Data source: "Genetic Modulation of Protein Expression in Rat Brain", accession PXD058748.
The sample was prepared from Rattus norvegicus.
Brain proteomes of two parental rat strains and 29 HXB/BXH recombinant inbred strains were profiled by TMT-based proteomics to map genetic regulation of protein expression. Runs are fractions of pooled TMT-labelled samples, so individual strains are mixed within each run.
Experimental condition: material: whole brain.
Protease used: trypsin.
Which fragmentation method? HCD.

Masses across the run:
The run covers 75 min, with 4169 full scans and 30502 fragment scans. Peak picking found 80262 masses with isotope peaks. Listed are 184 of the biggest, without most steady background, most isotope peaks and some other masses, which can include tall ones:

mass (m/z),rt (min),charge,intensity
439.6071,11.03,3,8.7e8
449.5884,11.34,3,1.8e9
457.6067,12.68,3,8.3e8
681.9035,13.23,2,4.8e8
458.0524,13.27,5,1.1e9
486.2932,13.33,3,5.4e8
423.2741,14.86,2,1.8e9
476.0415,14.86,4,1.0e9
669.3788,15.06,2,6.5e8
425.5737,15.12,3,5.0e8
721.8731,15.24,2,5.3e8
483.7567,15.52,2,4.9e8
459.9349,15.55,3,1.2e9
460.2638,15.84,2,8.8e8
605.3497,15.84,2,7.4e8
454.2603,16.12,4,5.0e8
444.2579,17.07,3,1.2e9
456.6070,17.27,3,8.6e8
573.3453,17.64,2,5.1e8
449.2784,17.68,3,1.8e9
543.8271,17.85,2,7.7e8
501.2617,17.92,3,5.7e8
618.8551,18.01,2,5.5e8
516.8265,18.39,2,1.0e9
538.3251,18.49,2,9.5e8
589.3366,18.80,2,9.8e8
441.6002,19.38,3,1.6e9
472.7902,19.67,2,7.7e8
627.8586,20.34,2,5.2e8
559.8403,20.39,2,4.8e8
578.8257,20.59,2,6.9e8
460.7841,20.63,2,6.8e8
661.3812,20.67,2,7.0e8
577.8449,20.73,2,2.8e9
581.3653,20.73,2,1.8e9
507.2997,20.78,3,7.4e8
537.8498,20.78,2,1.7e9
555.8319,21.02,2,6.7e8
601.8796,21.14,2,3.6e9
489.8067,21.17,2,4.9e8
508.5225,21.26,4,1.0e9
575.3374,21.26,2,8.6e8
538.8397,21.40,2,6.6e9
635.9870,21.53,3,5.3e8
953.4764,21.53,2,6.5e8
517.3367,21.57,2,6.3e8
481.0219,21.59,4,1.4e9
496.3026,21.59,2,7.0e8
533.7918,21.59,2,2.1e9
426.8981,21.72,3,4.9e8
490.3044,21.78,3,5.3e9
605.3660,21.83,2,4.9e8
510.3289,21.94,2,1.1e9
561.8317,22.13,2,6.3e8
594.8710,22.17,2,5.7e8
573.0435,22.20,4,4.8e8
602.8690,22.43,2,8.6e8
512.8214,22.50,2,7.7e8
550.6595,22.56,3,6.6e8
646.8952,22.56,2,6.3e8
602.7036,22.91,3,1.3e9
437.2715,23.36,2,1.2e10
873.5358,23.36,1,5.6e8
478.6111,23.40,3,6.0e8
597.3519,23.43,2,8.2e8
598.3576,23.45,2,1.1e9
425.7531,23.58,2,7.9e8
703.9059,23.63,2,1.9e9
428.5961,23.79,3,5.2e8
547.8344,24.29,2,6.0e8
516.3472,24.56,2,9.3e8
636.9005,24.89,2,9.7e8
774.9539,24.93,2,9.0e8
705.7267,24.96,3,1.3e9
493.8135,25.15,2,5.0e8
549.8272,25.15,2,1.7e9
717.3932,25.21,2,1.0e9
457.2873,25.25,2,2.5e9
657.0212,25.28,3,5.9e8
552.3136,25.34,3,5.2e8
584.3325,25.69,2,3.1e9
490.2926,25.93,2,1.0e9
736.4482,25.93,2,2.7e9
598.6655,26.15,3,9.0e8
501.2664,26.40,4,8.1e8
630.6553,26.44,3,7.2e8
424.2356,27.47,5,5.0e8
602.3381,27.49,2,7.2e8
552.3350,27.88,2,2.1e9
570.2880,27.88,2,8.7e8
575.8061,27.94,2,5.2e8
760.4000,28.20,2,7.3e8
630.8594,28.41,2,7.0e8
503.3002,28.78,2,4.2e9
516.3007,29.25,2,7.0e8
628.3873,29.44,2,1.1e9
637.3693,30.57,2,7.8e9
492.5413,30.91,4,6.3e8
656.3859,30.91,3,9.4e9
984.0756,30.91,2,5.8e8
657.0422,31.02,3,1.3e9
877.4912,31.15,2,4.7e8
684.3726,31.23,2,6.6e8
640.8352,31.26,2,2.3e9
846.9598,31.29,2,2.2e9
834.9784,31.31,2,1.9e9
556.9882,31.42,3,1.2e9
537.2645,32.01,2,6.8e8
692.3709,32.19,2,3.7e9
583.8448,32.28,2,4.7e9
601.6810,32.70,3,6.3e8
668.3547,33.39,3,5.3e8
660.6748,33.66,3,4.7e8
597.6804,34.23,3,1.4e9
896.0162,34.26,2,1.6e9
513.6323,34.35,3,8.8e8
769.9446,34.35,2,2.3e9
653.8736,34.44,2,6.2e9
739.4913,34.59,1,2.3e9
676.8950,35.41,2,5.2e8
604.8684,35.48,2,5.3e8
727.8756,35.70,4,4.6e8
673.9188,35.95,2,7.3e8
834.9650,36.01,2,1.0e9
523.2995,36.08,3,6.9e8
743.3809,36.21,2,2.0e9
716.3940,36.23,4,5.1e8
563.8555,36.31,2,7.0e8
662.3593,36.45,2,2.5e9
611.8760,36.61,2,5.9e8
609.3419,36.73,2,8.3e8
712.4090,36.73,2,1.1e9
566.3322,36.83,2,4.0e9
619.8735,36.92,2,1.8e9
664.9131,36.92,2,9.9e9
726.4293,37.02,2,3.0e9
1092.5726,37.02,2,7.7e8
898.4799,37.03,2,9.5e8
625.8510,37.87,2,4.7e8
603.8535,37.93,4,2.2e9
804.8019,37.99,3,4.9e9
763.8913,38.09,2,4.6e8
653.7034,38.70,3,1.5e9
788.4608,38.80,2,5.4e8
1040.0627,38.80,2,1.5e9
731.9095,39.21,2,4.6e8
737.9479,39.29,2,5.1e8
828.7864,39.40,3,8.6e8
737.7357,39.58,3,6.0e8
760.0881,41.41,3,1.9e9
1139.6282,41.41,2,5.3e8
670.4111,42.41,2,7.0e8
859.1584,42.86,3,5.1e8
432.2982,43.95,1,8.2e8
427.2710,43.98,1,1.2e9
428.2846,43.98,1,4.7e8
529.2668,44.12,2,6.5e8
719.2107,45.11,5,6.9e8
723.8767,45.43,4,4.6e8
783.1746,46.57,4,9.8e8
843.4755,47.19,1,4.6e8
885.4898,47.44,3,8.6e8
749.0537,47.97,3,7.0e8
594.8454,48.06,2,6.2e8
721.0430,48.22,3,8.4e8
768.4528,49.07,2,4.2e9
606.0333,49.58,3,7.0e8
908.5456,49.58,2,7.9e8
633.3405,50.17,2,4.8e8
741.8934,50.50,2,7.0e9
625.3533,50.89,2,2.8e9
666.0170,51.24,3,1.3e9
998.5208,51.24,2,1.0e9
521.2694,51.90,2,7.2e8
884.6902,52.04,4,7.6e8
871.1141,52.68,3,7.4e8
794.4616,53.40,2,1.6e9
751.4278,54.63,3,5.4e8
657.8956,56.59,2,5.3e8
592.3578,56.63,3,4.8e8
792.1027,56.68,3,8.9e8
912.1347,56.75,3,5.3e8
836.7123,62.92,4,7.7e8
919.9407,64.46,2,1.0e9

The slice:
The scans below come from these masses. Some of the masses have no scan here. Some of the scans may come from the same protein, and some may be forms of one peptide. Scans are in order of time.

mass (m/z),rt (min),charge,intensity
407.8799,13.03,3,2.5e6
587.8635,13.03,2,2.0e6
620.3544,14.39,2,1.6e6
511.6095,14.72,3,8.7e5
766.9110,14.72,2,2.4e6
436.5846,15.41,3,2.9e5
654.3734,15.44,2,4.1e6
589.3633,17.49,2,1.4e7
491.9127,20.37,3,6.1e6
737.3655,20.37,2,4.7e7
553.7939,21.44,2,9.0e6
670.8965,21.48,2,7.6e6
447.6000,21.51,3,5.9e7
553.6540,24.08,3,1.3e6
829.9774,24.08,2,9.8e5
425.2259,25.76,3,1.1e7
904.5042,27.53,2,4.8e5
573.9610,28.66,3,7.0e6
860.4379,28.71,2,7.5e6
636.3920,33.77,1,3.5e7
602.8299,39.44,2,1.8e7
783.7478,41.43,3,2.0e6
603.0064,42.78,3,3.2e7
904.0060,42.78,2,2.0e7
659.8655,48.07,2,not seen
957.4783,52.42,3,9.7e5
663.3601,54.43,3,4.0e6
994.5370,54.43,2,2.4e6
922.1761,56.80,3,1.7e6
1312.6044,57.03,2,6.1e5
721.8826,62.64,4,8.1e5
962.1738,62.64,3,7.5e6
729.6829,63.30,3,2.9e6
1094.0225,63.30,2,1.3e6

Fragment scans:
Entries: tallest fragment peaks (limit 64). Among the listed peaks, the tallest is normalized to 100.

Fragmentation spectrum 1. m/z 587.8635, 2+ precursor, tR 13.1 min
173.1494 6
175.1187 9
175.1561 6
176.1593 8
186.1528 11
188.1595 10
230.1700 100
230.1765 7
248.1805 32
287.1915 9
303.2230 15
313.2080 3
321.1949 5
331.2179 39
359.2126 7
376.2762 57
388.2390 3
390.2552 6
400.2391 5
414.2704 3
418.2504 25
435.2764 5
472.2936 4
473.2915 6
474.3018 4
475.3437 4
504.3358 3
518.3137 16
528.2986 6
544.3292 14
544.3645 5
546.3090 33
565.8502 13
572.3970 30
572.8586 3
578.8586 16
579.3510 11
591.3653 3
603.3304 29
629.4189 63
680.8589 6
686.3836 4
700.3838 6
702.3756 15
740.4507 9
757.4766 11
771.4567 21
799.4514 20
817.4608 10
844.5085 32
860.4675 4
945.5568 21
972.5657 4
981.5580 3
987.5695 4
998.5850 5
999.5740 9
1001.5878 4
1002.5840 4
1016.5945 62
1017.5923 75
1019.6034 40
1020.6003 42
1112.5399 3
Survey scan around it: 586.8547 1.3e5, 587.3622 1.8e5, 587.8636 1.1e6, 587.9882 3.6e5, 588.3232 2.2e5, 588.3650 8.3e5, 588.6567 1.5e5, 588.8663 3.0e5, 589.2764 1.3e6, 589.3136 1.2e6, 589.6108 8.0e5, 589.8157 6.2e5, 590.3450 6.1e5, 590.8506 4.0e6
Assigned peaks:
ion	m/z
y1 +K(+229.16)	376.2762
y2 +V	475.3437
y3 +P	572.3970
y4 +G	629.4189
y5 +Q	757.4766
y6 +S	844.5085
b1 +(+229.16)-T	331.2179
b2 +S	418.2504
b3 +Q	546.3090
b4 +G	603.3304
b5 +P	700.3838
b6 +V	799.4514
y5-NH3	740.4507
b2-H2O	400.2391
b3-H2O	528.2986
a1	303.2230
a2	390.2552
a3	518.3137
a6	771.4567
prec-H2O(2+)	578.8586
prec-NH3(2+)	579.3510
intact tag	230.1700
Best match: (+229.16)-TSQGPVK(+229.16), probability 0.99
Source protein: Potassium channel tetramerization domain containing 2 (Kctd2, A0ABK0MAK8)
Likely also present: (+229.16)-GVSAPPPHQASGAK(+229.16)/3 at m/z 588.01, with b3 473.2915, y3 504.3358, b4 544.3292, y4 591.3653

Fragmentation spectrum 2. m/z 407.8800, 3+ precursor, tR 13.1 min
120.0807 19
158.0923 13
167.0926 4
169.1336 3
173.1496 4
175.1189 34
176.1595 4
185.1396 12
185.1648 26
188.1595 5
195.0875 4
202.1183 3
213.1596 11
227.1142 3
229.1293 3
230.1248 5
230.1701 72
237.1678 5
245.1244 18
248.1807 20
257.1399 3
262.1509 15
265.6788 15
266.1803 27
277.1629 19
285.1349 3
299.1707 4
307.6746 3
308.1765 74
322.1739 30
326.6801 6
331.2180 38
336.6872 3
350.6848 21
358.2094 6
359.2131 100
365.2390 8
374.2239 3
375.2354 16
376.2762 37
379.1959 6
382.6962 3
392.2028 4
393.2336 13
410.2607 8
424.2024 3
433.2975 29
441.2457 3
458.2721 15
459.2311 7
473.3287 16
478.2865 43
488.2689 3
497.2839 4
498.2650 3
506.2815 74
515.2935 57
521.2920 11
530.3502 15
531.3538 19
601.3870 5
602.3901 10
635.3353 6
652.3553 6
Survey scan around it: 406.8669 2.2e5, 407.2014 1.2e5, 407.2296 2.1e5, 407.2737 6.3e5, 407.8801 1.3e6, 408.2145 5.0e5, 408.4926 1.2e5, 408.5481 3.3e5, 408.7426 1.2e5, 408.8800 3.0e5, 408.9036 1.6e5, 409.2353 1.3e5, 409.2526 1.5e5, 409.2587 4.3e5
Assigned peaks:
ion	m/z
y1 +R	175.1189
y2 +S	262.1509
y3 +I	375.2354
b1 +(+229.16)-E	359.2131
b2 +F	506.2815
b3(2+) +H	322.1739
b4(2+) +G	350.6848
b5(2+) +M(+15.99)	424.2024
y1-NH3	158.0923
y2-NH3	245.1244
y3-NH3	358.2094
y4-CH4SO	458.2721
y5-CH4SO	515.2935
y6-CH4SO	652.3553
b2-H2O	488.2689
a1	331.2180
a2	478.2865
HG-CO internal	167.0926
HG internal	195.0875
FH-CO internal	257.1399
FH internal	285.1349
F immonium	120.0807
intact tag	230.1701
Best match: (+229.16)-EFHGM(+15.99)ISR, probability 0.99
Source protein: Chimaerin (Chn3, A0ABK0KWI1)

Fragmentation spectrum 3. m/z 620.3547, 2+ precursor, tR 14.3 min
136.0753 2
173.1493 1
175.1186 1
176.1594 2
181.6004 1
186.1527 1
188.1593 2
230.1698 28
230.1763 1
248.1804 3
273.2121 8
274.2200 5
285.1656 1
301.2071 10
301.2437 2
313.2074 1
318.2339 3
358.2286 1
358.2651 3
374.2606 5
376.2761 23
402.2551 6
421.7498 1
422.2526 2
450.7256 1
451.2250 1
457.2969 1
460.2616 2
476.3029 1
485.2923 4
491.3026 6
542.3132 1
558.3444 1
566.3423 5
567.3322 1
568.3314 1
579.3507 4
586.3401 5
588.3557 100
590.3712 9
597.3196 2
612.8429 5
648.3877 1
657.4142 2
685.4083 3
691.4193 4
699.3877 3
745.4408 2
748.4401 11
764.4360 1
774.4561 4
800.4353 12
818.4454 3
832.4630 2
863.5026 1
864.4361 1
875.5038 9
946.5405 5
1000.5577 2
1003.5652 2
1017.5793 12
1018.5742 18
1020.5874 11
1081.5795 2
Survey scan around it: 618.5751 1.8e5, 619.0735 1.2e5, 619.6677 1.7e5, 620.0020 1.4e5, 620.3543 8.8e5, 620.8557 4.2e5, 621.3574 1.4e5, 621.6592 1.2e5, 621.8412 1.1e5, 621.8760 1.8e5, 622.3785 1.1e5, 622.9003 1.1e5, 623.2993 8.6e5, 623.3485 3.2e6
Assigned peaks:
ion	m/z
y1 +K(+229.16)	376.2761
y2 +D	491.3026
y3 +V	590.3712
y4 +T	691.4193
b1 +(+229.16)-A	301.2071
b2 +T	402.2551
b6	864.4361
y1-H2O	358.2651
y5-CH4SO	774.4561
y6-CH4SO	875.5038
b3-CH4SO	485.2923
b4-CH4SO	586.3401
b5-CH4SO	685.4083
b6-CH4SO	800.4353
a1	273.2121
a2	374.2606
prec-CH4SO(2+)	588.3557
intact tag	230.1698
Best match: (+229.16)-ATM(+15.99)TVDK(+229.16), probability 0.99

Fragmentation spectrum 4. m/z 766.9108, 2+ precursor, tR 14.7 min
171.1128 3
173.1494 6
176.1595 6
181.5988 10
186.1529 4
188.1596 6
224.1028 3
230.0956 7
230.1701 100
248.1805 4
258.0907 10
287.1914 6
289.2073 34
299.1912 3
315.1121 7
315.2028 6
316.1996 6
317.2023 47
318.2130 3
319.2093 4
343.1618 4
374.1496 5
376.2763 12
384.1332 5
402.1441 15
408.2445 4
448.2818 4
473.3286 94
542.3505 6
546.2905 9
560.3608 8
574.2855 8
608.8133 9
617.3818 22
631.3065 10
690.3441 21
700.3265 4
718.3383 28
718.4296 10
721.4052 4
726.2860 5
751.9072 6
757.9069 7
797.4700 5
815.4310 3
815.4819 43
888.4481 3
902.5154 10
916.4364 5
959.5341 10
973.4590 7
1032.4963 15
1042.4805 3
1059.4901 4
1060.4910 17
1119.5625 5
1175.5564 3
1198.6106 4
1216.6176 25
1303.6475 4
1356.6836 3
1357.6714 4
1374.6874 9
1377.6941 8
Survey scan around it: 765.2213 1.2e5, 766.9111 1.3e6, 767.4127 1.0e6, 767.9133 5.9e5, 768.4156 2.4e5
Assigned peaks:
ion	m/z
y1 +K(+229.16)	376.2763
y2 +P	473.3286
y3 +S	560.3608
y4 +G	617.3818
y5 +T	718.4296
y6 +P	815.4819
y6(2+)	408.2445
y7 +S	902.5154
y8 +G	959.5341
y9 +C(+57.02)	1119.5625
y10 +P	1216.6176
y10(2+)	608.8133
b1 +(+229.16)-S	317.2023
b3 +PC(+57.02)	574.2855
b4 +G	631.3065
b5 +S	718.3383
b7 +PT	916.4364
b8 +G	973.4590
b9 +S	1060.4910
y3-H2O	542.3505
y6-H2O	797.4700
y10-H2O	1198.6106
b5-H2O	700.3265
b9-H2O	1042.4805
a1	289.2073
a3	546.2905
a5	690.3441
a7	888.4481
a9	1032.4963
prec-H2O(2+)	757.9069
PC(+57.02)-CO internal	230.0956
PC(+57.02) internal	258.0907
PC(+57.02)G internal	315.1121
GSPT internal	343.1618
PC(+57.02)GS internal	402.1441
intact tag	230.1701
Best match: (+229.16)-SPC(+57.02)GSPTGSPK(+229.16), probability 0.99
Source protein: E3 ubiquitin-protein ligase CBL-B (Cblb, Q8K4S7)

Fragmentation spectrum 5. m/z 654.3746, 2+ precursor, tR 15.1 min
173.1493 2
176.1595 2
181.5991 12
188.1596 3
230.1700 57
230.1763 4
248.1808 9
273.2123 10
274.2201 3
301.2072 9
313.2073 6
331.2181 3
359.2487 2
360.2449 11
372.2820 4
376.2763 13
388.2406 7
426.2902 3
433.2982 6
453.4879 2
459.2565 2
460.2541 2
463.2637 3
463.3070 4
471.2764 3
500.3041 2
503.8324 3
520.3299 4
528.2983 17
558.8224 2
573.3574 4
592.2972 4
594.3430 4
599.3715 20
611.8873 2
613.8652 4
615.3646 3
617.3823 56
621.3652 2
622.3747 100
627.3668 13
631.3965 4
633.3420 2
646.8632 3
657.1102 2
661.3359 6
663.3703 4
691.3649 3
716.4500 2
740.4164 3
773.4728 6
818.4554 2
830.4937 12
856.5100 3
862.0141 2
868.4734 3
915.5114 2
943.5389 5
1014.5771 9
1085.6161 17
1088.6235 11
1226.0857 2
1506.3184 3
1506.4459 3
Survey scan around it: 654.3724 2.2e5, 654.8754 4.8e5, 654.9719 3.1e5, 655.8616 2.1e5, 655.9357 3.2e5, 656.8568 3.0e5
Assigned peaks:
ion	m/z
y1 +K(+229.16)	376.2763
y2 +G	433.2982
y3 +S	520.3299
y4 +P	617.3823
y5 +V	716.4500
y6 +G	773.4728
b1 +(+229.16)-A	301.2072
b2 +S	388.2406
b4 +M(+15.99)G	592.2972
b5 +V	691.3649
y1-NH3	359.2487
y4-H2O	599.3715
y7-CH4SO	856.5100
y8-CH4SO	943.5389
b3-CH4SO	471.2764
b4-CH4SO	528.2983
b5-CH4SO	627.3668
b8-CH4SO	868.4734
a1	273.2123
a2	360.2449
a5	663.3703
prec-CH4SO(2+)	622.3747
intact tag	230.1700
Best match: (+229.16)-ASM(+15.99)GVPSGK(+229.16), probability 0.99
Source protein: TP53-binding protein 1 (Tp53bp1, F1M842)

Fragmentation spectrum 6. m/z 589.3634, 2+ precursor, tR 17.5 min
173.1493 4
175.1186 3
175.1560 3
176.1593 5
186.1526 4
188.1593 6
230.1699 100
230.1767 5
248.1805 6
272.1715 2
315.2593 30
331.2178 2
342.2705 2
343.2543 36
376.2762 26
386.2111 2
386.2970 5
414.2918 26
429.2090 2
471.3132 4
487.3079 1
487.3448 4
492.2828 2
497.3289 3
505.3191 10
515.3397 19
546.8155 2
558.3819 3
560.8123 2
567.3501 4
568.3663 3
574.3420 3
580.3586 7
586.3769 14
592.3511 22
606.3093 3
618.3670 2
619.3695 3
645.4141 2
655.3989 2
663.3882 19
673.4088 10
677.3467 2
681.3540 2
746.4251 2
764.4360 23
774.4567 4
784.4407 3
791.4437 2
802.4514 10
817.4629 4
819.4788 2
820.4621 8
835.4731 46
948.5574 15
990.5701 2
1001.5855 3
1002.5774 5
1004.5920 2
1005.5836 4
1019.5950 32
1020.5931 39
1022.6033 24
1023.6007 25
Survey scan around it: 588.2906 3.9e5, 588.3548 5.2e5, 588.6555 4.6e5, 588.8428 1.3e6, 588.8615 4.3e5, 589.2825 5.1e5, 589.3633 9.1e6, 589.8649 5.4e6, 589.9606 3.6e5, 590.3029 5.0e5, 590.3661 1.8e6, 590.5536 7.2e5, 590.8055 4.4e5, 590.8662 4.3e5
Assigned peaks:
ion	m/z
y1 +K(+229.16)	376.2762
y2 +E	505.3191
y3 +S	592.3511
y4 +A	663.3882
y5 +T	764.4360
y6 +A	835.4731
b1 +(+229.16)-L	343.2543
b2 +A	414.2918
b3 +T	515.3397
b4 +A	586.3769
b5 +S	673.4088
b6 +E	802.4514
y2-H2O	487.3079
y3-H2O	574.3420
y5-H2O	746.4251
y6-H2O	817.4629
b3-H2O	497.3289
b4-H2O	568.3663
b5-H2O	655.3989
b6-H2O	784.4407
a1	315.2593
a2	386.2970
a3	487.3448
a4	558.3819
a5	645.4141
a6	774.4567
prec-H2O(2+)	580.3586
intact tag	230.1699
Best match: (+229.16)-LATASEK(+229.16), probability 0.80; alternatively (+229.16)-IATASEK(+229.16), probability 0.20
These differ only by I and L, which have the same mass.
Source protein: WD repeat domain phosphoinositide-interacting protein 2 (Wipi2, Q6AY57)

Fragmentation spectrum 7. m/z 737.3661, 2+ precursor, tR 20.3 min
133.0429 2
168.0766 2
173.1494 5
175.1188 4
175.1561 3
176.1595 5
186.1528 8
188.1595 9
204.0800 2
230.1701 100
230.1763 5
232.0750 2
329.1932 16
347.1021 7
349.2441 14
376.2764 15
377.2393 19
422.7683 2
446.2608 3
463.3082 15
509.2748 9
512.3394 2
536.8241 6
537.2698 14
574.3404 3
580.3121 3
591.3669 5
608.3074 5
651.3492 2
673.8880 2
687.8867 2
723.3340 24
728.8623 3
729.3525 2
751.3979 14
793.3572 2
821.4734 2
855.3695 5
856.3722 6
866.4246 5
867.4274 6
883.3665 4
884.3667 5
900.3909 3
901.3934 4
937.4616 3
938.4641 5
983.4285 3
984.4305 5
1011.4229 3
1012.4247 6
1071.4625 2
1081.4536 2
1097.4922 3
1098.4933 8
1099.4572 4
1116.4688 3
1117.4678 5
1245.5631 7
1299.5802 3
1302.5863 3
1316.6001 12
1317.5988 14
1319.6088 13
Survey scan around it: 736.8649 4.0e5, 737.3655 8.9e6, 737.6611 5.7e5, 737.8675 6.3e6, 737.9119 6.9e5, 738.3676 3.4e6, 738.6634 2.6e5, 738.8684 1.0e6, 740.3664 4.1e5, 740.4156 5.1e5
Assigned peaks:
ion	m/z
y1 +K(+229.16)	376.2764
y2 +S	463.3082
y3 +Q	591.3669
y4 +C(+57.02)	751.3979
y5 +D	866.4246
y6 +A	937.4616
y7 +C(+57.02)	1097.4922
b1 +(+229.16)-F	377.2393
b2 +C(+57.02)	537.2698
b3 +A	608.3074
b4 +D	723.3340
b5 +C(+57.02)	883.3665
b6 +Q	1011.4229
y3-NH3	574.3404
a1	349.2441
a2	509.2748
a3	580.3121
a5	855.3695
a6	983.4285
C(+57.02)AD internal	347.1021
C(cam) immonium	133.0429
intact tag	230.1701
Best match: (+229.16)-FC(+57.02)ADC(+57.02)QSK(+229.16), probability 0.99
Source protein: Small ArfGAP2 (Smap2, A0A8J8XM71)

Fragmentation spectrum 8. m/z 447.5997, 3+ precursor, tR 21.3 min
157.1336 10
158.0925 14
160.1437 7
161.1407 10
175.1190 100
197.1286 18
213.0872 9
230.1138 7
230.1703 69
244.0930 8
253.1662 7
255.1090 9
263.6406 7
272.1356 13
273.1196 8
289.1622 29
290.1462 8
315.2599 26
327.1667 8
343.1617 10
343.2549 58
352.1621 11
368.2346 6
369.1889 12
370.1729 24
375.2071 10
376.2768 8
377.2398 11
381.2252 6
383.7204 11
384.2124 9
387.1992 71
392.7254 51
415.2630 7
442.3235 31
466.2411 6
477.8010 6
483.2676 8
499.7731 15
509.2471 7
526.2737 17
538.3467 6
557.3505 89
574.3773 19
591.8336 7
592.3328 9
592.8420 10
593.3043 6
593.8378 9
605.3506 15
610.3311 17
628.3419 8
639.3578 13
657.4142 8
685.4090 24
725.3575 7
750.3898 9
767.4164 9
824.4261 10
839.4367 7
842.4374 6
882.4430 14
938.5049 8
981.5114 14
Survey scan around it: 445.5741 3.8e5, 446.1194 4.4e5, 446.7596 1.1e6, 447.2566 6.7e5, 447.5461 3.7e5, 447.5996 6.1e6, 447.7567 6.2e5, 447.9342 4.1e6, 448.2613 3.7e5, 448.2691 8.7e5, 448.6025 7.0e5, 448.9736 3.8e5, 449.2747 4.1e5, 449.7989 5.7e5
Assigned peaks:
ion	m/z
y1 +R	175.1190
y2 +D	290.1462
y3 +P	387.1992
y6(2+) +QIR	392.7254
y8(2+) +VD	499.7731
b1 +(+229.16)-I	343.2549
b2 +V	442.3235
b3 +D	557.3505
b4 +Q	685.4090
b6(2+) +IR	477.8010
y1-NH3	158.0925
y2-H2O	272.1356
y2-NH3	273.1196
y3-H2O	369.1889
y3-NH3	370.1729
y4-NH3	526.2737
y4-NH3(2+)	263.6406
y5-NH3	639.3578
y6-NH3	767.4164
y6-H2O(2+)	383.7204
y6-NH3(2+)	384.2124
y7-NH3	882.4430
y8-NH3	981.5114
a1	315.2599
a4	657.4142
PD internal	213.0872
DQ internal	244.0930
VDQ internal	343.1617
intact tag	230.1703
Best match: (+229.16)-IVDQIRPDR, probability 0.99
Source protein: Probable ATP-dependent RNA helicase DDX5 (Ddx5, A0A8I6G4Y3)

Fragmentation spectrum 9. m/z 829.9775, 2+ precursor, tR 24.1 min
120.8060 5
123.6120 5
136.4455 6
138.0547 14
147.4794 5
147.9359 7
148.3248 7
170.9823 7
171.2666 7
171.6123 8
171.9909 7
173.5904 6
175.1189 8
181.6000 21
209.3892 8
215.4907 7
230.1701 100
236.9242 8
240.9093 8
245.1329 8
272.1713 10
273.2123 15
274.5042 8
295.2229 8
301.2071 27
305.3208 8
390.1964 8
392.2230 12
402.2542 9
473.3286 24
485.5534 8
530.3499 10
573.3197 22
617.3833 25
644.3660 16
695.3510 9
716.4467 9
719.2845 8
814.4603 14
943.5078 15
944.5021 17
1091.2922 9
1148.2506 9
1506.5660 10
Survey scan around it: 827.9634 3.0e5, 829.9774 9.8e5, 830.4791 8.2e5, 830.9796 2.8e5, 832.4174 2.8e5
Assigned peaks:
ion	m/z
y2 +PK(+229.16)	473.3286
y3 +G	530.3499
y4 +S	617.3833
y5 +V	716.4467
b1 +(+229.16)-A	301.2071
b2 +T	402.2542
b4 +GN	573.3197
b6 +LQ	814.4603
b7 +E	943.5078
a1	273.2123
intact tag	230.1701
Best match: (+229.16)-ATGNLQEVSGPK(+229.16), probability 0.99
Source protein: Oxidation resistance protein 1 (Oxr1, Q4V8B0)

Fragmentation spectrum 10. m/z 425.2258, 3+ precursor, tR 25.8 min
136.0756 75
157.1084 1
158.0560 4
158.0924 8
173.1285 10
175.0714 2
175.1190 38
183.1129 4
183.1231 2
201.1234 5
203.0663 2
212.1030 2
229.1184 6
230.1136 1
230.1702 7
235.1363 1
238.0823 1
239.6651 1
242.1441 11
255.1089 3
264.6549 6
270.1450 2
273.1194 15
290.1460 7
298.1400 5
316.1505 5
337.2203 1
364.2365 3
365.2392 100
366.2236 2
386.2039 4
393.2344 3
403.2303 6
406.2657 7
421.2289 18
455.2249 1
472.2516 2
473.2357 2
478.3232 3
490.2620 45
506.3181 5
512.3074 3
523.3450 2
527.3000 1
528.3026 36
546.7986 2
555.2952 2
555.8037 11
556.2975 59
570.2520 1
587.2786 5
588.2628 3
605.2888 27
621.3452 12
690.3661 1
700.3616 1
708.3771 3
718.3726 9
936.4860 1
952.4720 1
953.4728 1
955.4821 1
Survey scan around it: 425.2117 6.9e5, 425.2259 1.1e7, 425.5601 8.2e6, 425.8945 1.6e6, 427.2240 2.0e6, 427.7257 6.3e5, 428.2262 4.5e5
Assigned peaks:
ion	m/z
y1 +R	175.1190
y2 +D	290.1460
y3 +L	403.2303
y4 +S	490.2620
y5 +D	605.2888
y6 +L	718.3726
b1 +(+229.16)-Y	393.2344
b2 +Y	556.2975
y1-H2O	157.1084
y1-NH3	158.0924
y2-NH3	273.1194
y3-NH3	386.2039
y4-H2O	472.2516
y4-NH3	473.2357
y5-H2O	587.2786
y5-NH3	588.2628
y6-H2O	700.3616
a1	365.2392
a2	528.3026
SL-CO internal	173.1285
DS-CO internal	175.0714
SL-H2O internal	183.1129
SL internal	201.1234
DS internal	203.0663
LD internal	229.1184
LDS-H2O internal	298.1400
LDS internal	316.1505
Y immonium	136.0756
intact tag	230.1702
Best match: (+229.16)-YYLDSLDR, probability 0.99
Source protein: Guanine nucleotide-binding protein G(o) subunit alpha (Gnao1, P59215)

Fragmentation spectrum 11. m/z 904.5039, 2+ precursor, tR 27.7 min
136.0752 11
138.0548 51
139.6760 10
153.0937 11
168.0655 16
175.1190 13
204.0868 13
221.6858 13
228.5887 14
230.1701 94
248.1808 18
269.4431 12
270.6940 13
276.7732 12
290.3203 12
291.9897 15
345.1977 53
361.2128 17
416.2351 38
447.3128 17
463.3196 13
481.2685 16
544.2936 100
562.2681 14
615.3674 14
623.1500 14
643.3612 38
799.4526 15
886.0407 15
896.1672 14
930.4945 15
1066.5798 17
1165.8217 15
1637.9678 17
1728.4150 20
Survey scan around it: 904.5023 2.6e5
Assigned peaks:
ion	m/z
y2 +AK(+229.16)	447.3128
y9	1066.5798
b1 +(+229.16)-D	345.1977
b2 +A	416.2351
b3 +Q	544.2936
b4 +V	643.3612
b6 +VG	799.4526
b7 +M	930.4945
a4	615.3674
intact tag	230.1701
Best match: (+229.16)-DAQVVGMTTTGAAK(+229.16), probability 0.99
Source protein: NFX1-type zinc finger-containing protein 1 (Znfx1, Q7TP99)

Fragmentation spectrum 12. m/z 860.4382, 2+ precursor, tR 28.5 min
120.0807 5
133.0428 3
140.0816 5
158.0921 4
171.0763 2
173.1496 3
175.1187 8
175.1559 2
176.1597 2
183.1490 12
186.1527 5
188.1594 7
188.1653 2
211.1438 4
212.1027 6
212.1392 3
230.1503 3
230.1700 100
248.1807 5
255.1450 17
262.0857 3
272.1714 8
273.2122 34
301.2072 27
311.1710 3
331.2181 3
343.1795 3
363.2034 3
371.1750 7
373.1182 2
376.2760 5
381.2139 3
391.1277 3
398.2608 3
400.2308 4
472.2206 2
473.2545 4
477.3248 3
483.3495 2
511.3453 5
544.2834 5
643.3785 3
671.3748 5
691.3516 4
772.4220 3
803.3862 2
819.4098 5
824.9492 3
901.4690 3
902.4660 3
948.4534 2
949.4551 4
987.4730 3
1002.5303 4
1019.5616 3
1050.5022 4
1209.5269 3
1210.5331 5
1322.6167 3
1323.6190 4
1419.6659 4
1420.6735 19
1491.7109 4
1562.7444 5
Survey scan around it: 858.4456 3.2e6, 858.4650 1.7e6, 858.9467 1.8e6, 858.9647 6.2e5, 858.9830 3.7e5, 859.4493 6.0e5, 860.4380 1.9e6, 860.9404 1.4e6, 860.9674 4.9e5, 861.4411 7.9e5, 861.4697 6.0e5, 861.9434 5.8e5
Assigned peaks:
ion	m/z
y1 +R	175.1187
y2 +P	272.1714
y4 +GA	400.2308
y6 +GS	544.2834
y7 +F	691.3516
y8 +Q	819.4098
y9 +E	948.4534
y11 +C(+57.02)T	1209.5269
y12 +L	1322.6167
y13 +P	1419.6659
b1 +(+229.16)-A	301.2072
b2 +P	398.2608
b3 +L	511.3453
b4 +C(+57.02)	671.3748
b5 +T	772.4220
b6 +E	901.4690
y1-NH3	158.0921
y2-NH3	255.1450
a1	273.2122
a3	483.3495
a4	643.3785
PLC(+57.02) internal	371.1750
C(+57.02)TE-H2O internal	373.1182
C(+57.02)TE internal	391.1277
PLC(+57.02)T internal	472.2206
F immonium	120.0807
C(cam) immonium	133.0428
intact tag	230.1700
b6 13C	902.4660
Best match: (+229.16)-APLC(+57.02)TEQFGSGAPR, probability 0.99
Source protein: RUS family member 1 (Rusf1, Q499P8)

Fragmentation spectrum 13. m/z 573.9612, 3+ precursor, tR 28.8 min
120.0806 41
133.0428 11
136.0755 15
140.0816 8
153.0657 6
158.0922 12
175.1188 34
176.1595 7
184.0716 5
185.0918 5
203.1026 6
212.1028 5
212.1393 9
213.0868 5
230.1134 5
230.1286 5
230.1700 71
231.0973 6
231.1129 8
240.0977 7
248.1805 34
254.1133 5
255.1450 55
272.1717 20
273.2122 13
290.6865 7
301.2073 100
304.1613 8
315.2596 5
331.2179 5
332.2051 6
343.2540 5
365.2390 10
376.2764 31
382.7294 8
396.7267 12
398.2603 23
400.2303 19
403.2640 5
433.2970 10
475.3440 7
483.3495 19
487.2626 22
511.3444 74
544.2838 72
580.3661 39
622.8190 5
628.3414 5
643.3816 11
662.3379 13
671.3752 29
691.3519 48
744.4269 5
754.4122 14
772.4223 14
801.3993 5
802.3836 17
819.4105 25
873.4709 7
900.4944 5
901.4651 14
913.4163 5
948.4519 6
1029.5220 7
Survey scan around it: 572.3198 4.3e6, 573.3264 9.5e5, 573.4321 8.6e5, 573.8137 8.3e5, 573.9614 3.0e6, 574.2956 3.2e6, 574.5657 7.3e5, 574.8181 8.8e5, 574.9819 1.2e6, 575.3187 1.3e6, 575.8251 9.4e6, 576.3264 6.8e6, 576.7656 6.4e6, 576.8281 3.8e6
Same neutral mass as scan 12, at another charge and at about the same time. Shared peaks include that scan's b6, y1, y2, y4, y6, y7, y8 and y9.
Assigned peaks:
ion	m/z
y1 +R	175.1188
y2 +P	272.1717
y4 +GA	400.2303
y5 +S	487.2626
y6 +G	544.2838
y7 +F	691.3519
y8 +Q	819.4105
y9 +E	948.4519
b1 +(+229.16)-A	301.2073
b2 +P	398.2603
b3 +L	511.3444
b4 +C(+57.02)	671.3752
b5 +T	772.4223
b6 +E	901.4651
b7 +Q	1029.5220
y1-NH3	158.0922
y2-NH3	255.1450
y8-H2O	801.3993
y8-NH3	802.3836
b5-H2O	754.4122
a1	273.2122
a3	483.3495
a4	643.3816
a5	744.4269
a6	873.4709
TE-CO internal	203.1026
TE-H2O internal	213.0868
TE internal	231.0973
F immonium	120.0806
C(cam) immonium	133.0428
intact tag	230.1700
Best match: (+229.16)-APLC(+57.02)TEQFGSGAPR, probability 0.99
Source protein: RUS family member 1 (Rusf1, Q499P8)

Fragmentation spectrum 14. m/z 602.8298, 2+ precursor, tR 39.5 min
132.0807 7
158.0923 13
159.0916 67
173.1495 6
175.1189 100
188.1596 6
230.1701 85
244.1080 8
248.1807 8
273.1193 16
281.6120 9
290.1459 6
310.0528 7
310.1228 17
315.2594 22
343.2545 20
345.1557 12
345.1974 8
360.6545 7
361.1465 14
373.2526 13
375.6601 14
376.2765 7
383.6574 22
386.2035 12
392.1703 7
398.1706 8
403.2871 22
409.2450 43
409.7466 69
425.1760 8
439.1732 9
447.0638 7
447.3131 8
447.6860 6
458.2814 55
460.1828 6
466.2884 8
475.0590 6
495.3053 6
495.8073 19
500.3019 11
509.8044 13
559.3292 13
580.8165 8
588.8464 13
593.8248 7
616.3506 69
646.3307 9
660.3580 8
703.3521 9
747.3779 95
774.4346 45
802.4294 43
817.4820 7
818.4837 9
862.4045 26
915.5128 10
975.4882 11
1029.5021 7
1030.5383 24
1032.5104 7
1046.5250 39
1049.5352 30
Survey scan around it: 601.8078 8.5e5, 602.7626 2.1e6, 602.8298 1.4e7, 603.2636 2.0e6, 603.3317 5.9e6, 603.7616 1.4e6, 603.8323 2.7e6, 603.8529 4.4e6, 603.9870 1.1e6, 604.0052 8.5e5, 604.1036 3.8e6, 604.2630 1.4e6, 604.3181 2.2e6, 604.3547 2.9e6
Assigned peaks:
ion	m/z
y1 +R	175.1189
y2 +D	290.1459
y5 +GWL	646.3307
y6 +T	747.3779
y7 +D	862.4045
b1 +(+229.16)-I	343.2545
b2 +D	458.2814
b3 +T	559.3292
b4 +G	616.3506
b5 +W	802.4294
b6 +L	915.5128
b7 +D	1030.5383
y1-NH3	158.0923
y2-NH3	273.1193
y3-NH3	386.2035
a1	315.2594
a5	774.4346
prec-H2O(2+)	593.8248
GW internal	244.1080
TGW internal	345.1557
DTGW internal	460.1828
W immonium	159.0916
intact tag	230.1701
Best match: (+229.16)-IDTGWLDR, probability 0.99
Source protein: Acetyl-CoA carboxylase 1 (Acaca, P11497)

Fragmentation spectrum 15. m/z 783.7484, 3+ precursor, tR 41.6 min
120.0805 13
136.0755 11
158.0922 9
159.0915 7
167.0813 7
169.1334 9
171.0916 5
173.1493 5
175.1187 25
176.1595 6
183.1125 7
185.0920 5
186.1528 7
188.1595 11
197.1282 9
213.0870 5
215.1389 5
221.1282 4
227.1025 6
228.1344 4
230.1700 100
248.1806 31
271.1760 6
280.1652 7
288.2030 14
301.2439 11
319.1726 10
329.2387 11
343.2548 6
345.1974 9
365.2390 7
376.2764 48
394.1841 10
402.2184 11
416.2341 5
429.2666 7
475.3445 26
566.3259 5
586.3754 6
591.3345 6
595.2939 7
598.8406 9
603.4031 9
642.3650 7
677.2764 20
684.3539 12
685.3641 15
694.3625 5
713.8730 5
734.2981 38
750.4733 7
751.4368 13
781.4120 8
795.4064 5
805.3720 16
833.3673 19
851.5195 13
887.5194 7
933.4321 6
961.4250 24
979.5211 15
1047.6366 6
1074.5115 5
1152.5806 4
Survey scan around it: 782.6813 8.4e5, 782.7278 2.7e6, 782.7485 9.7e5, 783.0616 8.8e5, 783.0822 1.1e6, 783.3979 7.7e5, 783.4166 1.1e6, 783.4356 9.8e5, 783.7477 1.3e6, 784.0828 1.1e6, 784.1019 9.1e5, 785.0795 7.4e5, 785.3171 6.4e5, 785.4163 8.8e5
Assigned peaks:
ion	m/z
y1 +K(+229.16)	376.2764
y2 +V	475.3445
y3 +Q	603.4031
y4 +F	750.4733
y5 +T	851.5195
y7 +PV	1047.6366
b2 +(+229.16)-GD	402.2184
b4 +C(+57.02)D	677.2764
b5 +G	734.2981
b6 +V	833.3673
b7 +Q	961.4250
b8 +I	1074.5115
y3-NH3	586.3754
a6	805.3720
a7	933.4321
F immonium	120.0805
intact tag	230.1700
Best match: (+229.16)-GDC(+57.02)DGVQINNPVTFQVK(+229.16), probability 0.99
Source protein: Integrin beta (Itgb2, A0A9K3Y824)

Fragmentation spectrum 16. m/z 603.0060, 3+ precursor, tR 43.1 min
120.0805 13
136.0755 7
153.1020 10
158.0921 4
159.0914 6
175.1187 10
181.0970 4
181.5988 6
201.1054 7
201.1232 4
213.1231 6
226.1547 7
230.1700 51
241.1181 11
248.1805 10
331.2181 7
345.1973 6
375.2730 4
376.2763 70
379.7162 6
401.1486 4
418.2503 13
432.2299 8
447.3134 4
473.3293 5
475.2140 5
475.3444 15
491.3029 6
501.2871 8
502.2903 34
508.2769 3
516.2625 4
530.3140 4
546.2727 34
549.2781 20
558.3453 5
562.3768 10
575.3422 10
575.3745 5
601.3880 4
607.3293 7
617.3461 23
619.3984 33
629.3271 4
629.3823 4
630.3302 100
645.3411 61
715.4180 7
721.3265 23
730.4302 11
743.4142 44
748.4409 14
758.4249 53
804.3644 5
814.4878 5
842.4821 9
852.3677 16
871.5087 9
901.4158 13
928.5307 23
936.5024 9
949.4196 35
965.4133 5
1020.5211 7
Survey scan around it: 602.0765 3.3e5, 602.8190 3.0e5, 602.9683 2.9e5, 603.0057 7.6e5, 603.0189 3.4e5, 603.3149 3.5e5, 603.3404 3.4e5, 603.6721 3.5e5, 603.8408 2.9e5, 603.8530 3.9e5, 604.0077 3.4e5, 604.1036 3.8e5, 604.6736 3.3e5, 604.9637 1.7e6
Assigned peaks:
ion	m/z
y1 +K(+229.16)	376.2763
y2 +V	475.3444
y3 +S	562.3768
y4 +G	619.3984
y5 +E	748.4409
y7 +GM	936.5024
b2 +(+229.16)-SD	432.2299
b3 +N	546.2727
b4 +V	645.3411
b5 +L	758.4249
b6 +L	871.5087
b7 +G	928.5307
y4-H2O	601.3880
y5-H2O	730.4302
a4	617.3461
intact tag	230.1700
Best match: (+229.16)-SDNVLLGMEGSVK(+229.16), probability 0.99
Source protein: Serine/threonine-protein kinase PAK 2 (Pak2, Q64303)

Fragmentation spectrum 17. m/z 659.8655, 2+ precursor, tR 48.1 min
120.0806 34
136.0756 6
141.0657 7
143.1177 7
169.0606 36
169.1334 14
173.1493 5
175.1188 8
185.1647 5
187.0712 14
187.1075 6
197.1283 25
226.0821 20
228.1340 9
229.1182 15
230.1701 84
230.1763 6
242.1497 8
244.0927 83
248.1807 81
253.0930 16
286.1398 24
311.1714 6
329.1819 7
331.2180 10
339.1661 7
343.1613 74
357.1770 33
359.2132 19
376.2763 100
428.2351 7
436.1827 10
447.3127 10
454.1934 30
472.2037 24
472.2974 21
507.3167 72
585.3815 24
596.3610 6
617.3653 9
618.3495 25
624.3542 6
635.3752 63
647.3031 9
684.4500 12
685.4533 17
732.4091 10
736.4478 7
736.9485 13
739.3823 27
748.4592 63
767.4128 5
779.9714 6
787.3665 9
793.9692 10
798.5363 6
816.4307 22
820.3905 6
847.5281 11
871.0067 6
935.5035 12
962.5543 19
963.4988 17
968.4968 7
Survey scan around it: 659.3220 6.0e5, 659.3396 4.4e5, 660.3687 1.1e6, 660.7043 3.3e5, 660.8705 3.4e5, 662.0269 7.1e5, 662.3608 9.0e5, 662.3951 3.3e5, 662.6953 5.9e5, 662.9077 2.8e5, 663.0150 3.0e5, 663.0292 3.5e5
Assigned peaks:
ion	m/z
y1 +K(+229.16)	376.2763
y2 +M	507.3167
y3 +Q	635.3752
y4 +L	748.4592
y5 +V	847.5281
y6 +D	962.5543
b2 +(+42.01)-SG	187.0712
b3 +G	244.0927
b4 +L	357.1770
b5 +D	472.2037
y3-H2O	617.3653
y3-NH3	618.3495
b2-H2O	169.0606
b3-H2O	226.0821
b4-H2O	339.1661
b5-H2O	454.1934
a4	329.1819
GGL internal	228.1340
LD internal	229.1182
LQ internal	242.1497
GLD internal	286.1398
GGLD internal	343.1613
intact tag	230.1701
Best match: (+42.01)-SGGLDVLQMK(+229.16), probability 0.99
Source protein: Small ribosomal subunit protein uS2 (Rpsa, P38983)

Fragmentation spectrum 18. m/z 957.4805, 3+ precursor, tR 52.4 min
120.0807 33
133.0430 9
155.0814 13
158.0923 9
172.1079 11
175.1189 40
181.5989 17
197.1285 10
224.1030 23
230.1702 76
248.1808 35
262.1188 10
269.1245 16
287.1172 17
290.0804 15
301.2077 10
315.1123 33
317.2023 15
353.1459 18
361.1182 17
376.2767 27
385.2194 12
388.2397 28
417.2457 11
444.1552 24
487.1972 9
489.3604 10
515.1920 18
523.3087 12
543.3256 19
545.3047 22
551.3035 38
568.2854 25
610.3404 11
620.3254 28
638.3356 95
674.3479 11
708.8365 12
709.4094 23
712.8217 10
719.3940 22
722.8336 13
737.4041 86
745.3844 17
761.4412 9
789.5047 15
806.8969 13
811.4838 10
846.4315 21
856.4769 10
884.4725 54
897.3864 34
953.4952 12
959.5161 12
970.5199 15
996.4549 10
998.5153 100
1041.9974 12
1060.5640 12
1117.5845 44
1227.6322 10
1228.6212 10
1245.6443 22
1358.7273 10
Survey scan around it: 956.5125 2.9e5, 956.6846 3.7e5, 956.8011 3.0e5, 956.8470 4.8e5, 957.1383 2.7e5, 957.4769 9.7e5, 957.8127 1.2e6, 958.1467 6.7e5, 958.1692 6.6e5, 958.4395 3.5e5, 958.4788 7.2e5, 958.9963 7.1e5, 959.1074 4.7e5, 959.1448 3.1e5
Assigned peaks:
ion	m/z
y1 +R	175.1189
y3 +LE	417.2457
y4 +Q	545.3047
y5 +E	674.3479
y6 +A	745.3844
y7 +T	846.4315
y8 +L	959.5161
y9 +T	1060.5640
y10 +G	1117.5845
y11 +Q	1245.6443
y12 +I	1358.7273
b1 +(+229.16)-S	317.2023
b2 +A	388.2397
b3 +Y	551.3035
b4 +S	638.3356
b5 +V	737.4041
b6 +F	884.4725
b7 +N	998.5153
y1-NH3	158.0923
y11-H2O	1227.6322
y11-NH3	1228.6212
b4-H2O	620.3254
b5-H2O	719.3940
a3	523.3087
a4	610.3404
a5	709.4094
a6	856.4769
a7	970.5199
PG internal	155.0814
FN internal	262.1188
NPG internal	269.1245
C(+57.02)E internal	290.0804
PGC(+57.02) internal	315.1123
C(+57.02)EA internal	361.1182
PGC(+57.02)E internal	444.1552
PGC(+57.02)EA internal	515.1920
F immonium	120.0807
C(cam) immonium	133.0430
intact tag	230.1702
Best match: (+229.16)-SAYSVFNPGC(+57.02)EAIQGTLTAEQLER, probability 0.99
Source protein: SAYSVFN motif domain containing 1 (Saysd1, A0ABK0LMX8)

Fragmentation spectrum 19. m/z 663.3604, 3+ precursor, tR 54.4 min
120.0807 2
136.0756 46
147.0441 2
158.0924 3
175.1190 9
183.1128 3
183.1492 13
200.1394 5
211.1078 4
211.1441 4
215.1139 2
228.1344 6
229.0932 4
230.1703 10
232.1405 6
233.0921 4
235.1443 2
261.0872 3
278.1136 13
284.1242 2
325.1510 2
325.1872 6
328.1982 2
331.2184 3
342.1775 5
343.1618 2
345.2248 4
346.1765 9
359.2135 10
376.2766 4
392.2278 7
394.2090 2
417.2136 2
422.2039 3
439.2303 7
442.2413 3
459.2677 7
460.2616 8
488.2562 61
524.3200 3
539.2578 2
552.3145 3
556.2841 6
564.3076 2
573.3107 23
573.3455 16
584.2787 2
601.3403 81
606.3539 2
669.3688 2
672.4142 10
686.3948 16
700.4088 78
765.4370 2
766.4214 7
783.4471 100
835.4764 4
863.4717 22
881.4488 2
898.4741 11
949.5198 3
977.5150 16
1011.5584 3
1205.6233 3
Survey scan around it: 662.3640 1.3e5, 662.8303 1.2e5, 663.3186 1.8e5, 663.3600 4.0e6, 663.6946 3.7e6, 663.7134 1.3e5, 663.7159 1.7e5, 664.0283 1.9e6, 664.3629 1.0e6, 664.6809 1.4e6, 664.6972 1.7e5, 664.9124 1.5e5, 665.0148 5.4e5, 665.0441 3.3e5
Assigned peaks:
ion	m/z
y1 +R	175.1190
y2 +G	232.1405
y3 +L	345.2248
y4 +N	459.2677
y5 +N	573.3107
y6 +L	686.3948
y7 +P	783.4471
y7(2+)	392.2278
y8 +D	898.4741
y9 +L	1011.5584
b1 +(+229.16)-E	359.2135
b2 +E	488.2562
b3 +I	601.3403
b4 +V	700.4088
b5 +Y	863.4717
b6 +N	977.5150
b8 +LD	1205.6233
y1-NH3	158.0924
y2-NH3	215.1139
y3-NH3	328.1982
y4-NH3	442.2413
y5-NH3	556.2841
y6-NH3	669.3688
y7-NH3	766.4214
y8-NH3	881.4488
a1	331.2184
a2	460.2616
a3	573.3455
a4	672.4142
a5	835.4764
a6	949.5198
PL-CO internal	183.1492
NL-CO internal	200.1394
PL internal	211.1441
NL internal	228.1344
NN internal	229.0932
YN internal	278.1136
PLN internal	325.1872
LNN internal	342.1775
NLD internal	343.1618
PLNN internal	439.2303
PLNNL internal	552.3145
Y immonium	136.0756
intact tag	230.1703
Best match: (+229.16)-EEIVYNLDPLNNLGR, probability 0.99
Source protein: Complement C4 (C4, P08649)

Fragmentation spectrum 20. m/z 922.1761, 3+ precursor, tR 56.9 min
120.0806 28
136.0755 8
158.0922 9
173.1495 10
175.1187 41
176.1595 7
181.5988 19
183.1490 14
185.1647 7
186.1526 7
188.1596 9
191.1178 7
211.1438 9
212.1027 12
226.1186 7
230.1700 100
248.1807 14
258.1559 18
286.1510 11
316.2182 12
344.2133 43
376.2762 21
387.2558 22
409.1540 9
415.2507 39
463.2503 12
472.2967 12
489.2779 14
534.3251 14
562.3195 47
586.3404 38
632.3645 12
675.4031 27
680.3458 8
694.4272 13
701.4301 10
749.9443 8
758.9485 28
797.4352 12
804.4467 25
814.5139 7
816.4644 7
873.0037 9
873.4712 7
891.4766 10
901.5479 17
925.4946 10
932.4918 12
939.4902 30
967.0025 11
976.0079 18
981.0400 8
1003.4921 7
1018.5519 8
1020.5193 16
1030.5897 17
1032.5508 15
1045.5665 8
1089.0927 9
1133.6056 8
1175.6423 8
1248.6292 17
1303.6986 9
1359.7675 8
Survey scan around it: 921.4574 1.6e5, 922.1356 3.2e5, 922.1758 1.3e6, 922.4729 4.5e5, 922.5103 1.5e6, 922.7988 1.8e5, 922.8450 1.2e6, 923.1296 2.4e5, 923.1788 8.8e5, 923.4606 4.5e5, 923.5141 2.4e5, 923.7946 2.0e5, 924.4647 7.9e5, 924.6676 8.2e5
Assigned peaks:
ion	m/z
y1 +R	175.1187
y4 +SVQ	489.2779
y6 +LV	701.4301
y7 +L	814.5139
y8 +S	901.5479
y9 +E	1030.5897
y10(2+) +K(+229.16)	694.4272
y11(2+) +E	758.9485
y12(2+) +D	816.4644
y13(2+) +L	873.0037
y15(2+) +SE	981.0400
y16(2+) +E	1045.5665
y18(2+) +FL	1175.6423
b1 +(+229.16)-N	344.2133
b2 +A	415.2507
b3 +F	562.3195
b4 +L	675.4031
b5 +E	804.4467
b6 +S	891.4766
b7 +E	1020.5193
b8 +L	1133.6056
b9 +D	1248.6292
b12(2+) +EK(+229.16)E	932.4918
b13(2+) +S	976.0079
b14(2+) +L	1032.5508
b15(2+) +L	1089.0927
y1-NH3	158.0922
y2-NH3	286.1510
y11-H2O(2+)	749.9443
b6-H2O	873.4712
b7-NH3	1003.4921
b13-H2O(2+)	967.0025
a1	316.2182
a2	387.2558
a3	534.3251
F immonium	120.0806
intact tag	230.1700
Best match: (+229.16)-NAFLESELDEK(+229.16)ESLLVSVQR, probability 0.99
Source protein: Nuclear distribution protein nudE-like 1 (Ndel1, Q78PB6)

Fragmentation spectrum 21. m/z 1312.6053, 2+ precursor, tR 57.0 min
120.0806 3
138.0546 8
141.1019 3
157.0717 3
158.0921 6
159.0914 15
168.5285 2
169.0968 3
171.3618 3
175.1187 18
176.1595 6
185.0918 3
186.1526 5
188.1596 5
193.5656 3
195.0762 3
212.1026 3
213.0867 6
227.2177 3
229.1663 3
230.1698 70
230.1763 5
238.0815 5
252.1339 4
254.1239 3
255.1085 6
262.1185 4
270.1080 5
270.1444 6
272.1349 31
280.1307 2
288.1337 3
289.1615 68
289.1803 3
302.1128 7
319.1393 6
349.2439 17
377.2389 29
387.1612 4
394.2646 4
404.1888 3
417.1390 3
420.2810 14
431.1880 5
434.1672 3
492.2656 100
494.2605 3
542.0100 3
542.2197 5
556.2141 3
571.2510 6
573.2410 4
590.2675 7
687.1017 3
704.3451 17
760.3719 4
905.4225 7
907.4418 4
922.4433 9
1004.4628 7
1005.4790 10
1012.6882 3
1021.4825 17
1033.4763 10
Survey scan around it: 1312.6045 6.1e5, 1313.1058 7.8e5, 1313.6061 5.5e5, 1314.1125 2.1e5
Assigned peaks:
ion	m/z
y1 +R	175.1187
y2 +N	289.1615
y3 +D	404.1888
y4 +W	590.2675
y6 +GI	760.3719
y7 +F	907.4418
y8 +N	1021.4825
b1 +(+229.16)-F	377.2389
b2 +D	492.2656
b4 +PD	704.3451
b7 +GSG	905.4225
b8 +Q	1033.4763
y1-NH3	158.0921
y2-NH3	272.1349
y3-NH3	387.1612
y4-NH3	573.2410
y8-NH3	1004.4628
a1	349.2439
a8	1005.4790
PA-CO internal	141.1019
PA internal	169.0968
DP-CO internal	185.0918
DP internal	213.0867
PAT-H2O internal	252.1339
NF internal	262.1185
PDG internal	270.1080
PAT internal	270.1444
TW internal	288.1337
WD internal	302.1128
NFG internal	319.1393
DNFG internal	434.1672
PDGSGQ internal	542.2197
PATWD internal	571.2510
F immonium	120.0806
W immonium	159.0914
intact tag	230.1698
Best match: (+229.16)-FDPDGSGQPATWDNFGIWDNR, probability 0.99
Source protein: Protein phosphatase Mn(2+)-dependent 1K (Ppm1k, A6K136)

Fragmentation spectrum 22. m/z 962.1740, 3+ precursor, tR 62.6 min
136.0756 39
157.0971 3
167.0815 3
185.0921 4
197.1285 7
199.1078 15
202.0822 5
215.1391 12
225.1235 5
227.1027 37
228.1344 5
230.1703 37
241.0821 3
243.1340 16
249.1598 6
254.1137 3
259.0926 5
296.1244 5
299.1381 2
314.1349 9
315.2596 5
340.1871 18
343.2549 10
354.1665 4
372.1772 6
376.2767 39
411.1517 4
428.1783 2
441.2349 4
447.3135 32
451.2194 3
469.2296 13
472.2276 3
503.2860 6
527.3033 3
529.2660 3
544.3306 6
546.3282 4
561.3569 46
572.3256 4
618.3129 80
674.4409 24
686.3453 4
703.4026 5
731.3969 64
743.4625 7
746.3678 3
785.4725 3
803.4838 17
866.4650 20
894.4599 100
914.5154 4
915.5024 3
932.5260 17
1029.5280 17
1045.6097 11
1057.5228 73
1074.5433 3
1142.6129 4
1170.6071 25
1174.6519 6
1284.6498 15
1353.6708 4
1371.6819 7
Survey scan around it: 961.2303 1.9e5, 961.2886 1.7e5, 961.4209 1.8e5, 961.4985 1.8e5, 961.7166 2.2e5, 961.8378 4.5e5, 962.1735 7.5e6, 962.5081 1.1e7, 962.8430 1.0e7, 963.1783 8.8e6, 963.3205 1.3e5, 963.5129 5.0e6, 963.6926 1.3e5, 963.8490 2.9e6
Assigned peaks:
ion	m/z
y1 +K(+229.16)	376.2767
y2 +A	447.3135
y3 +N	561.3569
y4 +L	674.4409
y5 +E	803.4838
y6 +E	932.5260
y7 +L	1045.6097
y8 +E	1174.6519
b1 +(+229.16)-L	343.2549
b2 +C(+57.02)	503.2860
b3 +D	618.3129
b4 +L	731.3969
b5 +Y	894.4599
b6 +Y	1057.5228
b7 +I	1170.6071
b8 +N	1284.6498
b9 +S	1371.6819
y3-NH3	544.3306
y5-H2O	785.4725
y6-NH3	915.5024
b9-H2O	1353.6708
a1	315.2596
a4	703.4026
a5	866.4650
a6	1029.5280
a7	1142.6129
SP-CO internal	157.0971
SP-H2O internal	167.0815
SP internal	185.0921
PE-CO internal	199.1078
NS internal	202.0822
EL-CO internal	215.1391
EL-H2O internal	225.1235
PE internal	227.1027
IN internal	228.1344
EE-H2O internal	241.0821
EL internal	243.1340
EE internal	259.0926
SPE-H2O internal	296.1244
NSP internal	299.1381
SPE internal	314.1349
PEL internal	340.1871
ELE-H2O internal	354.1665
ELE internal	372.1772
NSPE internal	428.1783
PELE internal	469.2296
Y immonium	136.0756
intact tag	230.1703
Best match: (+229.16)-LC(+57.02)DLYYINSPELELEELNAK(+229.16), probability 0.99
Source protein: Protein-serine/threonine kinase (Pdk1, Q5FVT5)

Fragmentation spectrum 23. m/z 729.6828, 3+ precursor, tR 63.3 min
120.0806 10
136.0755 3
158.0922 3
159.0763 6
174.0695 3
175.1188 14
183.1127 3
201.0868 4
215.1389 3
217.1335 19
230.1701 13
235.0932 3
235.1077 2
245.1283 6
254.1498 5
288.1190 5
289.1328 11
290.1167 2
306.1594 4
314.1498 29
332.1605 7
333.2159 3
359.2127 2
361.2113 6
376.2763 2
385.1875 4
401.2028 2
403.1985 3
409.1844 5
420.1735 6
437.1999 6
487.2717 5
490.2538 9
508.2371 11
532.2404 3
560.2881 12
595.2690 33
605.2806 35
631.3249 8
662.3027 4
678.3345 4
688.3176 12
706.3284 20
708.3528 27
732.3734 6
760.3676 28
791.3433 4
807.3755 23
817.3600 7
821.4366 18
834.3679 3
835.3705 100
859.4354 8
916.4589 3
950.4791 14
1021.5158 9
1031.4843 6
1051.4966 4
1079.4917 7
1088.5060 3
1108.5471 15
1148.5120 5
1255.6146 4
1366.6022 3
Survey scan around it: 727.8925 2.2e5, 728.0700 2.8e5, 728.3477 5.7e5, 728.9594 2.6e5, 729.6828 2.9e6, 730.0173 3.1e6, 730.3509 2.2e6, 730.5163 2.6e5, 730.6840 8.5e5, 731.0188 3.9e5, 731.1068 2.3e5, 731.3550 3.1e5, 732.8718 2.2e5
Assigned peaks:
ion	m/z
y1 +R	175.1188
y2 +M	306.1594
y3 +M	437.1999
y4 +A	508.2371
y5 +S	595.2690
y6 +L	708.3528
y7 +L	821.4366
y8 +E	950.4791
y9 +A	1021.5158
y10 +S	1108.5471
y11 +F	1255.6146
b1 +(+229.16)-M	361.2113
b2 +E	490.2538
b3 +D	605.2806
b4 +T	706.3284
b5 +E	835.3705
b7 +PF	1079.4917
b10 +SAE	1366.6022
y1-NH3	158.0922
y2-NH3	289.1328
y3-NH3	420.1735
b4-H2O	688.3176
b5-H2O	817.3600
b8-H2O	1148.5120
a1	333.2159
a4	678.3345
a5	807.3755
a7	1051.4966
SA internal	159.0763
AE internal	201.0868
PF-CO internal	217.1335
FS internal	235.1077
PF internal	245.1283
SAE internal	288.1190
SAM internal	290.1167
PFS-H2O internal	314.1498
PFS internal	332.1605
SAEL internal	401.2028
PFSA internal	403.1985
PFSAE internal	532.2404
F immonium	120.0806
intact tag	230.1701
Best match: (+229.16)-MEDTEPFSAELLSAMMR, probability 0.99
Source protein: Guanine nucleotide-binding protein G(o) subunit alpha (Gnao1, P59215)

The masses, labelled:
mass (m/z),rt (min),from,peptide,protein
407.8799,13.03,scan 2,(+229.16)-EFHGM(+15.99)ISR,Chn3
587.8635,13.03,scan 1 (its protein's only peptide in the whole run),(+229.16)-TSQGPVK(+229.16),Kctd2 (rests on one peptide)
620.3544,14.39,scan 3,(+229.16)-ATM(+15.99)TVDK(+229.16),-
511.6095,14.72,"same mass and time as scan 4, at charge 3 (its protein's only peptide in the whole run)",(+229.16)-SPC(+57.02)GSPTGSPK(+229.16),Cblb (rests on one peptide)
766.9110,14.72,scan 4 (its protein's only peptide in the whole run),(+229.16)-SPC(+57.02)GSPTGSPK(+229.16),Cblb (rests on one peptide)
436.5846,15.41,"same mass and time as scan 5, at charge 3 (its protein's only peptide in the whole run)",(+229.16)-ASM(+15.99)GVPSGK(+229.16),Tp53bp1 (rests on one peptide)
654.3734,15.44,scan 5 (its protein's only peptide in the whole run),(+229.16)-ASM(+15.99)GVPSGK(+229.16),Tp53bp1 (rests on one peptide)
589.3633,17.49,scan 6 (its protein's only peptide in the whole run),(+229.16)-LATASEK(+229.16) (I or L uncertain),Wipi2 (rests on one peptide)
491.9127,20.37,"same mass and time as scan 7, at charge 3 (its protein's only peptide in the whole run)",(+229.16)-FC(+57.02)ADC(+57.02)QSK(+229.16),Smap2 (rests on one peptide)
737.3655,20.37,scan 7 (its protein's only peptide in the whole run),(+229.16)-FC(+57.02)ADC(+57.02)QSK(+229.16),Smap2 (rests on one peptide)
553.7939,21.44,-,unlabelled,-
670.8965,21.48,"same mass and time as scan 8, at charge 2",(+229.16)-IVDQIRPDR,Ddx5
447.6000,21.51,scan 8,(+229.16)-IVDQIRPDR,Ddx5
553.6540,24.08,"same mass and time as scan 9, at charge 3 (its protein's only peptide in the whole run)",(+229.16)-ATGNLQEVSGPK(+229.16),Oxr1 (rests on one peptide)
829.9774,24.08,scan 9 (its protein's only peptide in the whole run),(+229.16)-ATGNLQEVSGPK(+229.16),Oxr1 (rests on one peptide)
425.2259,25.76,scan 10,(+229.16)-YYLDSLDR,Gnao1
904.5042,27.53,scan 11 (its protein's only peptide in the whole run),(+229.16)-DAQVVGMTTTGAAK(+229.16),Znfx1 (rests on one peptide)
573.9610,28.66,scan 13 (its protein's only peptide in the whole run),(+229.16)-APLC(+57.02)TEQFGSGAPR,Rusf1 (rests on one peptide)
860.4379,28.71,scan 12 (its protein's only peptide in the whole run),(+229.16)-APLC(+57.02)TEQFGSGAPR,Rusf1 (rests on one peptide)
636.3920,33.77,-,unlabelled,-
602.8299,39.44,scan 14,(+229.16)-IDTGWLDR,Acaca
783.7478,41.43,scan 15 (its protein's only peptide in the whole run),(+229.16)-GDC(+57.02)DGVQINNPVTFQVK(+229.16),Itgb2 (rests on one peptide)
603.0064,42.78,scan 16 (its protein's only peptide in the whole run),(+229.16)-SDNVLLGMEGSVK(+229.16),Pak2 (rests on one peptide)
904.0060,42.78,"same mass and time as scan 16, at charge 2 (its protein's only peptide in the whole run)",(+229.16)-SDNVLLGMEGSVK(+229.16),Pak2 (rests on one peptide)
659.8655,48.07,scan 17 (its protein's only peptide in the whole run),(+42.01)-SGGLDVLQMK(+229.16),Rpsa (rests on one peptide)
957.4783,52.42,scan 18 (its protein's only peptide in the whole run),(+229.16)-SAYSVFNPGC(+57.02)EAIQGTLTAEQLER,Saysd1 (rests on one peptide)
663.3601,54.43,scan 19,(+229.16)-EEIVYNLDPLNNLGR,C4
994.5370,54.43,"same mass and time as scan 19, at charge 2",(+229.16)-EEIVYNLDPLNNLGR,C4
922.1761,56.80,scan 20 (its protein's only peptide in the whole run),(+229.16)-NAFLESELDEK(+229.16)ESLLVSVQR,Ndel1 (rests on one peptide)
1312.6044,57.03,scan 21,(+229.16)-FDPDGSGQPATWDNFGIWDNR,Ppm1k
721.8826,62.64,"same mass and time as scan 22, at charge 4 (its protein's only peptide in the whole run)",(+229.16)-LC(+57.02)DLYYINSPELELEELNAK(+229.16),Pdk1 (rests on one peptide)
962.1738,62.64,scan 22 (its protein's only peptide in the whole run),(+229.16)-LC(+57.02)DLYYINSPELELEELNAK(+229.16),Pdk1 (rests on one peptide)
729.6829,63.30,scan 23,(+229.16)-MEDTEPFSAELLSAMMR,Gnao1
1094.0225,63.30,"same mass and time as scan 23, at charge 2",(+229.16)-MEDTEPFSAELLSAMMR,Gnao1

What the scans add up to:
- Scans 10 and 23: 2 peptides of Guanine nucleotide-binding protein G(o) subunit alpha (Gnao1, P59215). These scans cover residues 114-130 and 155-162 of its 354 residues.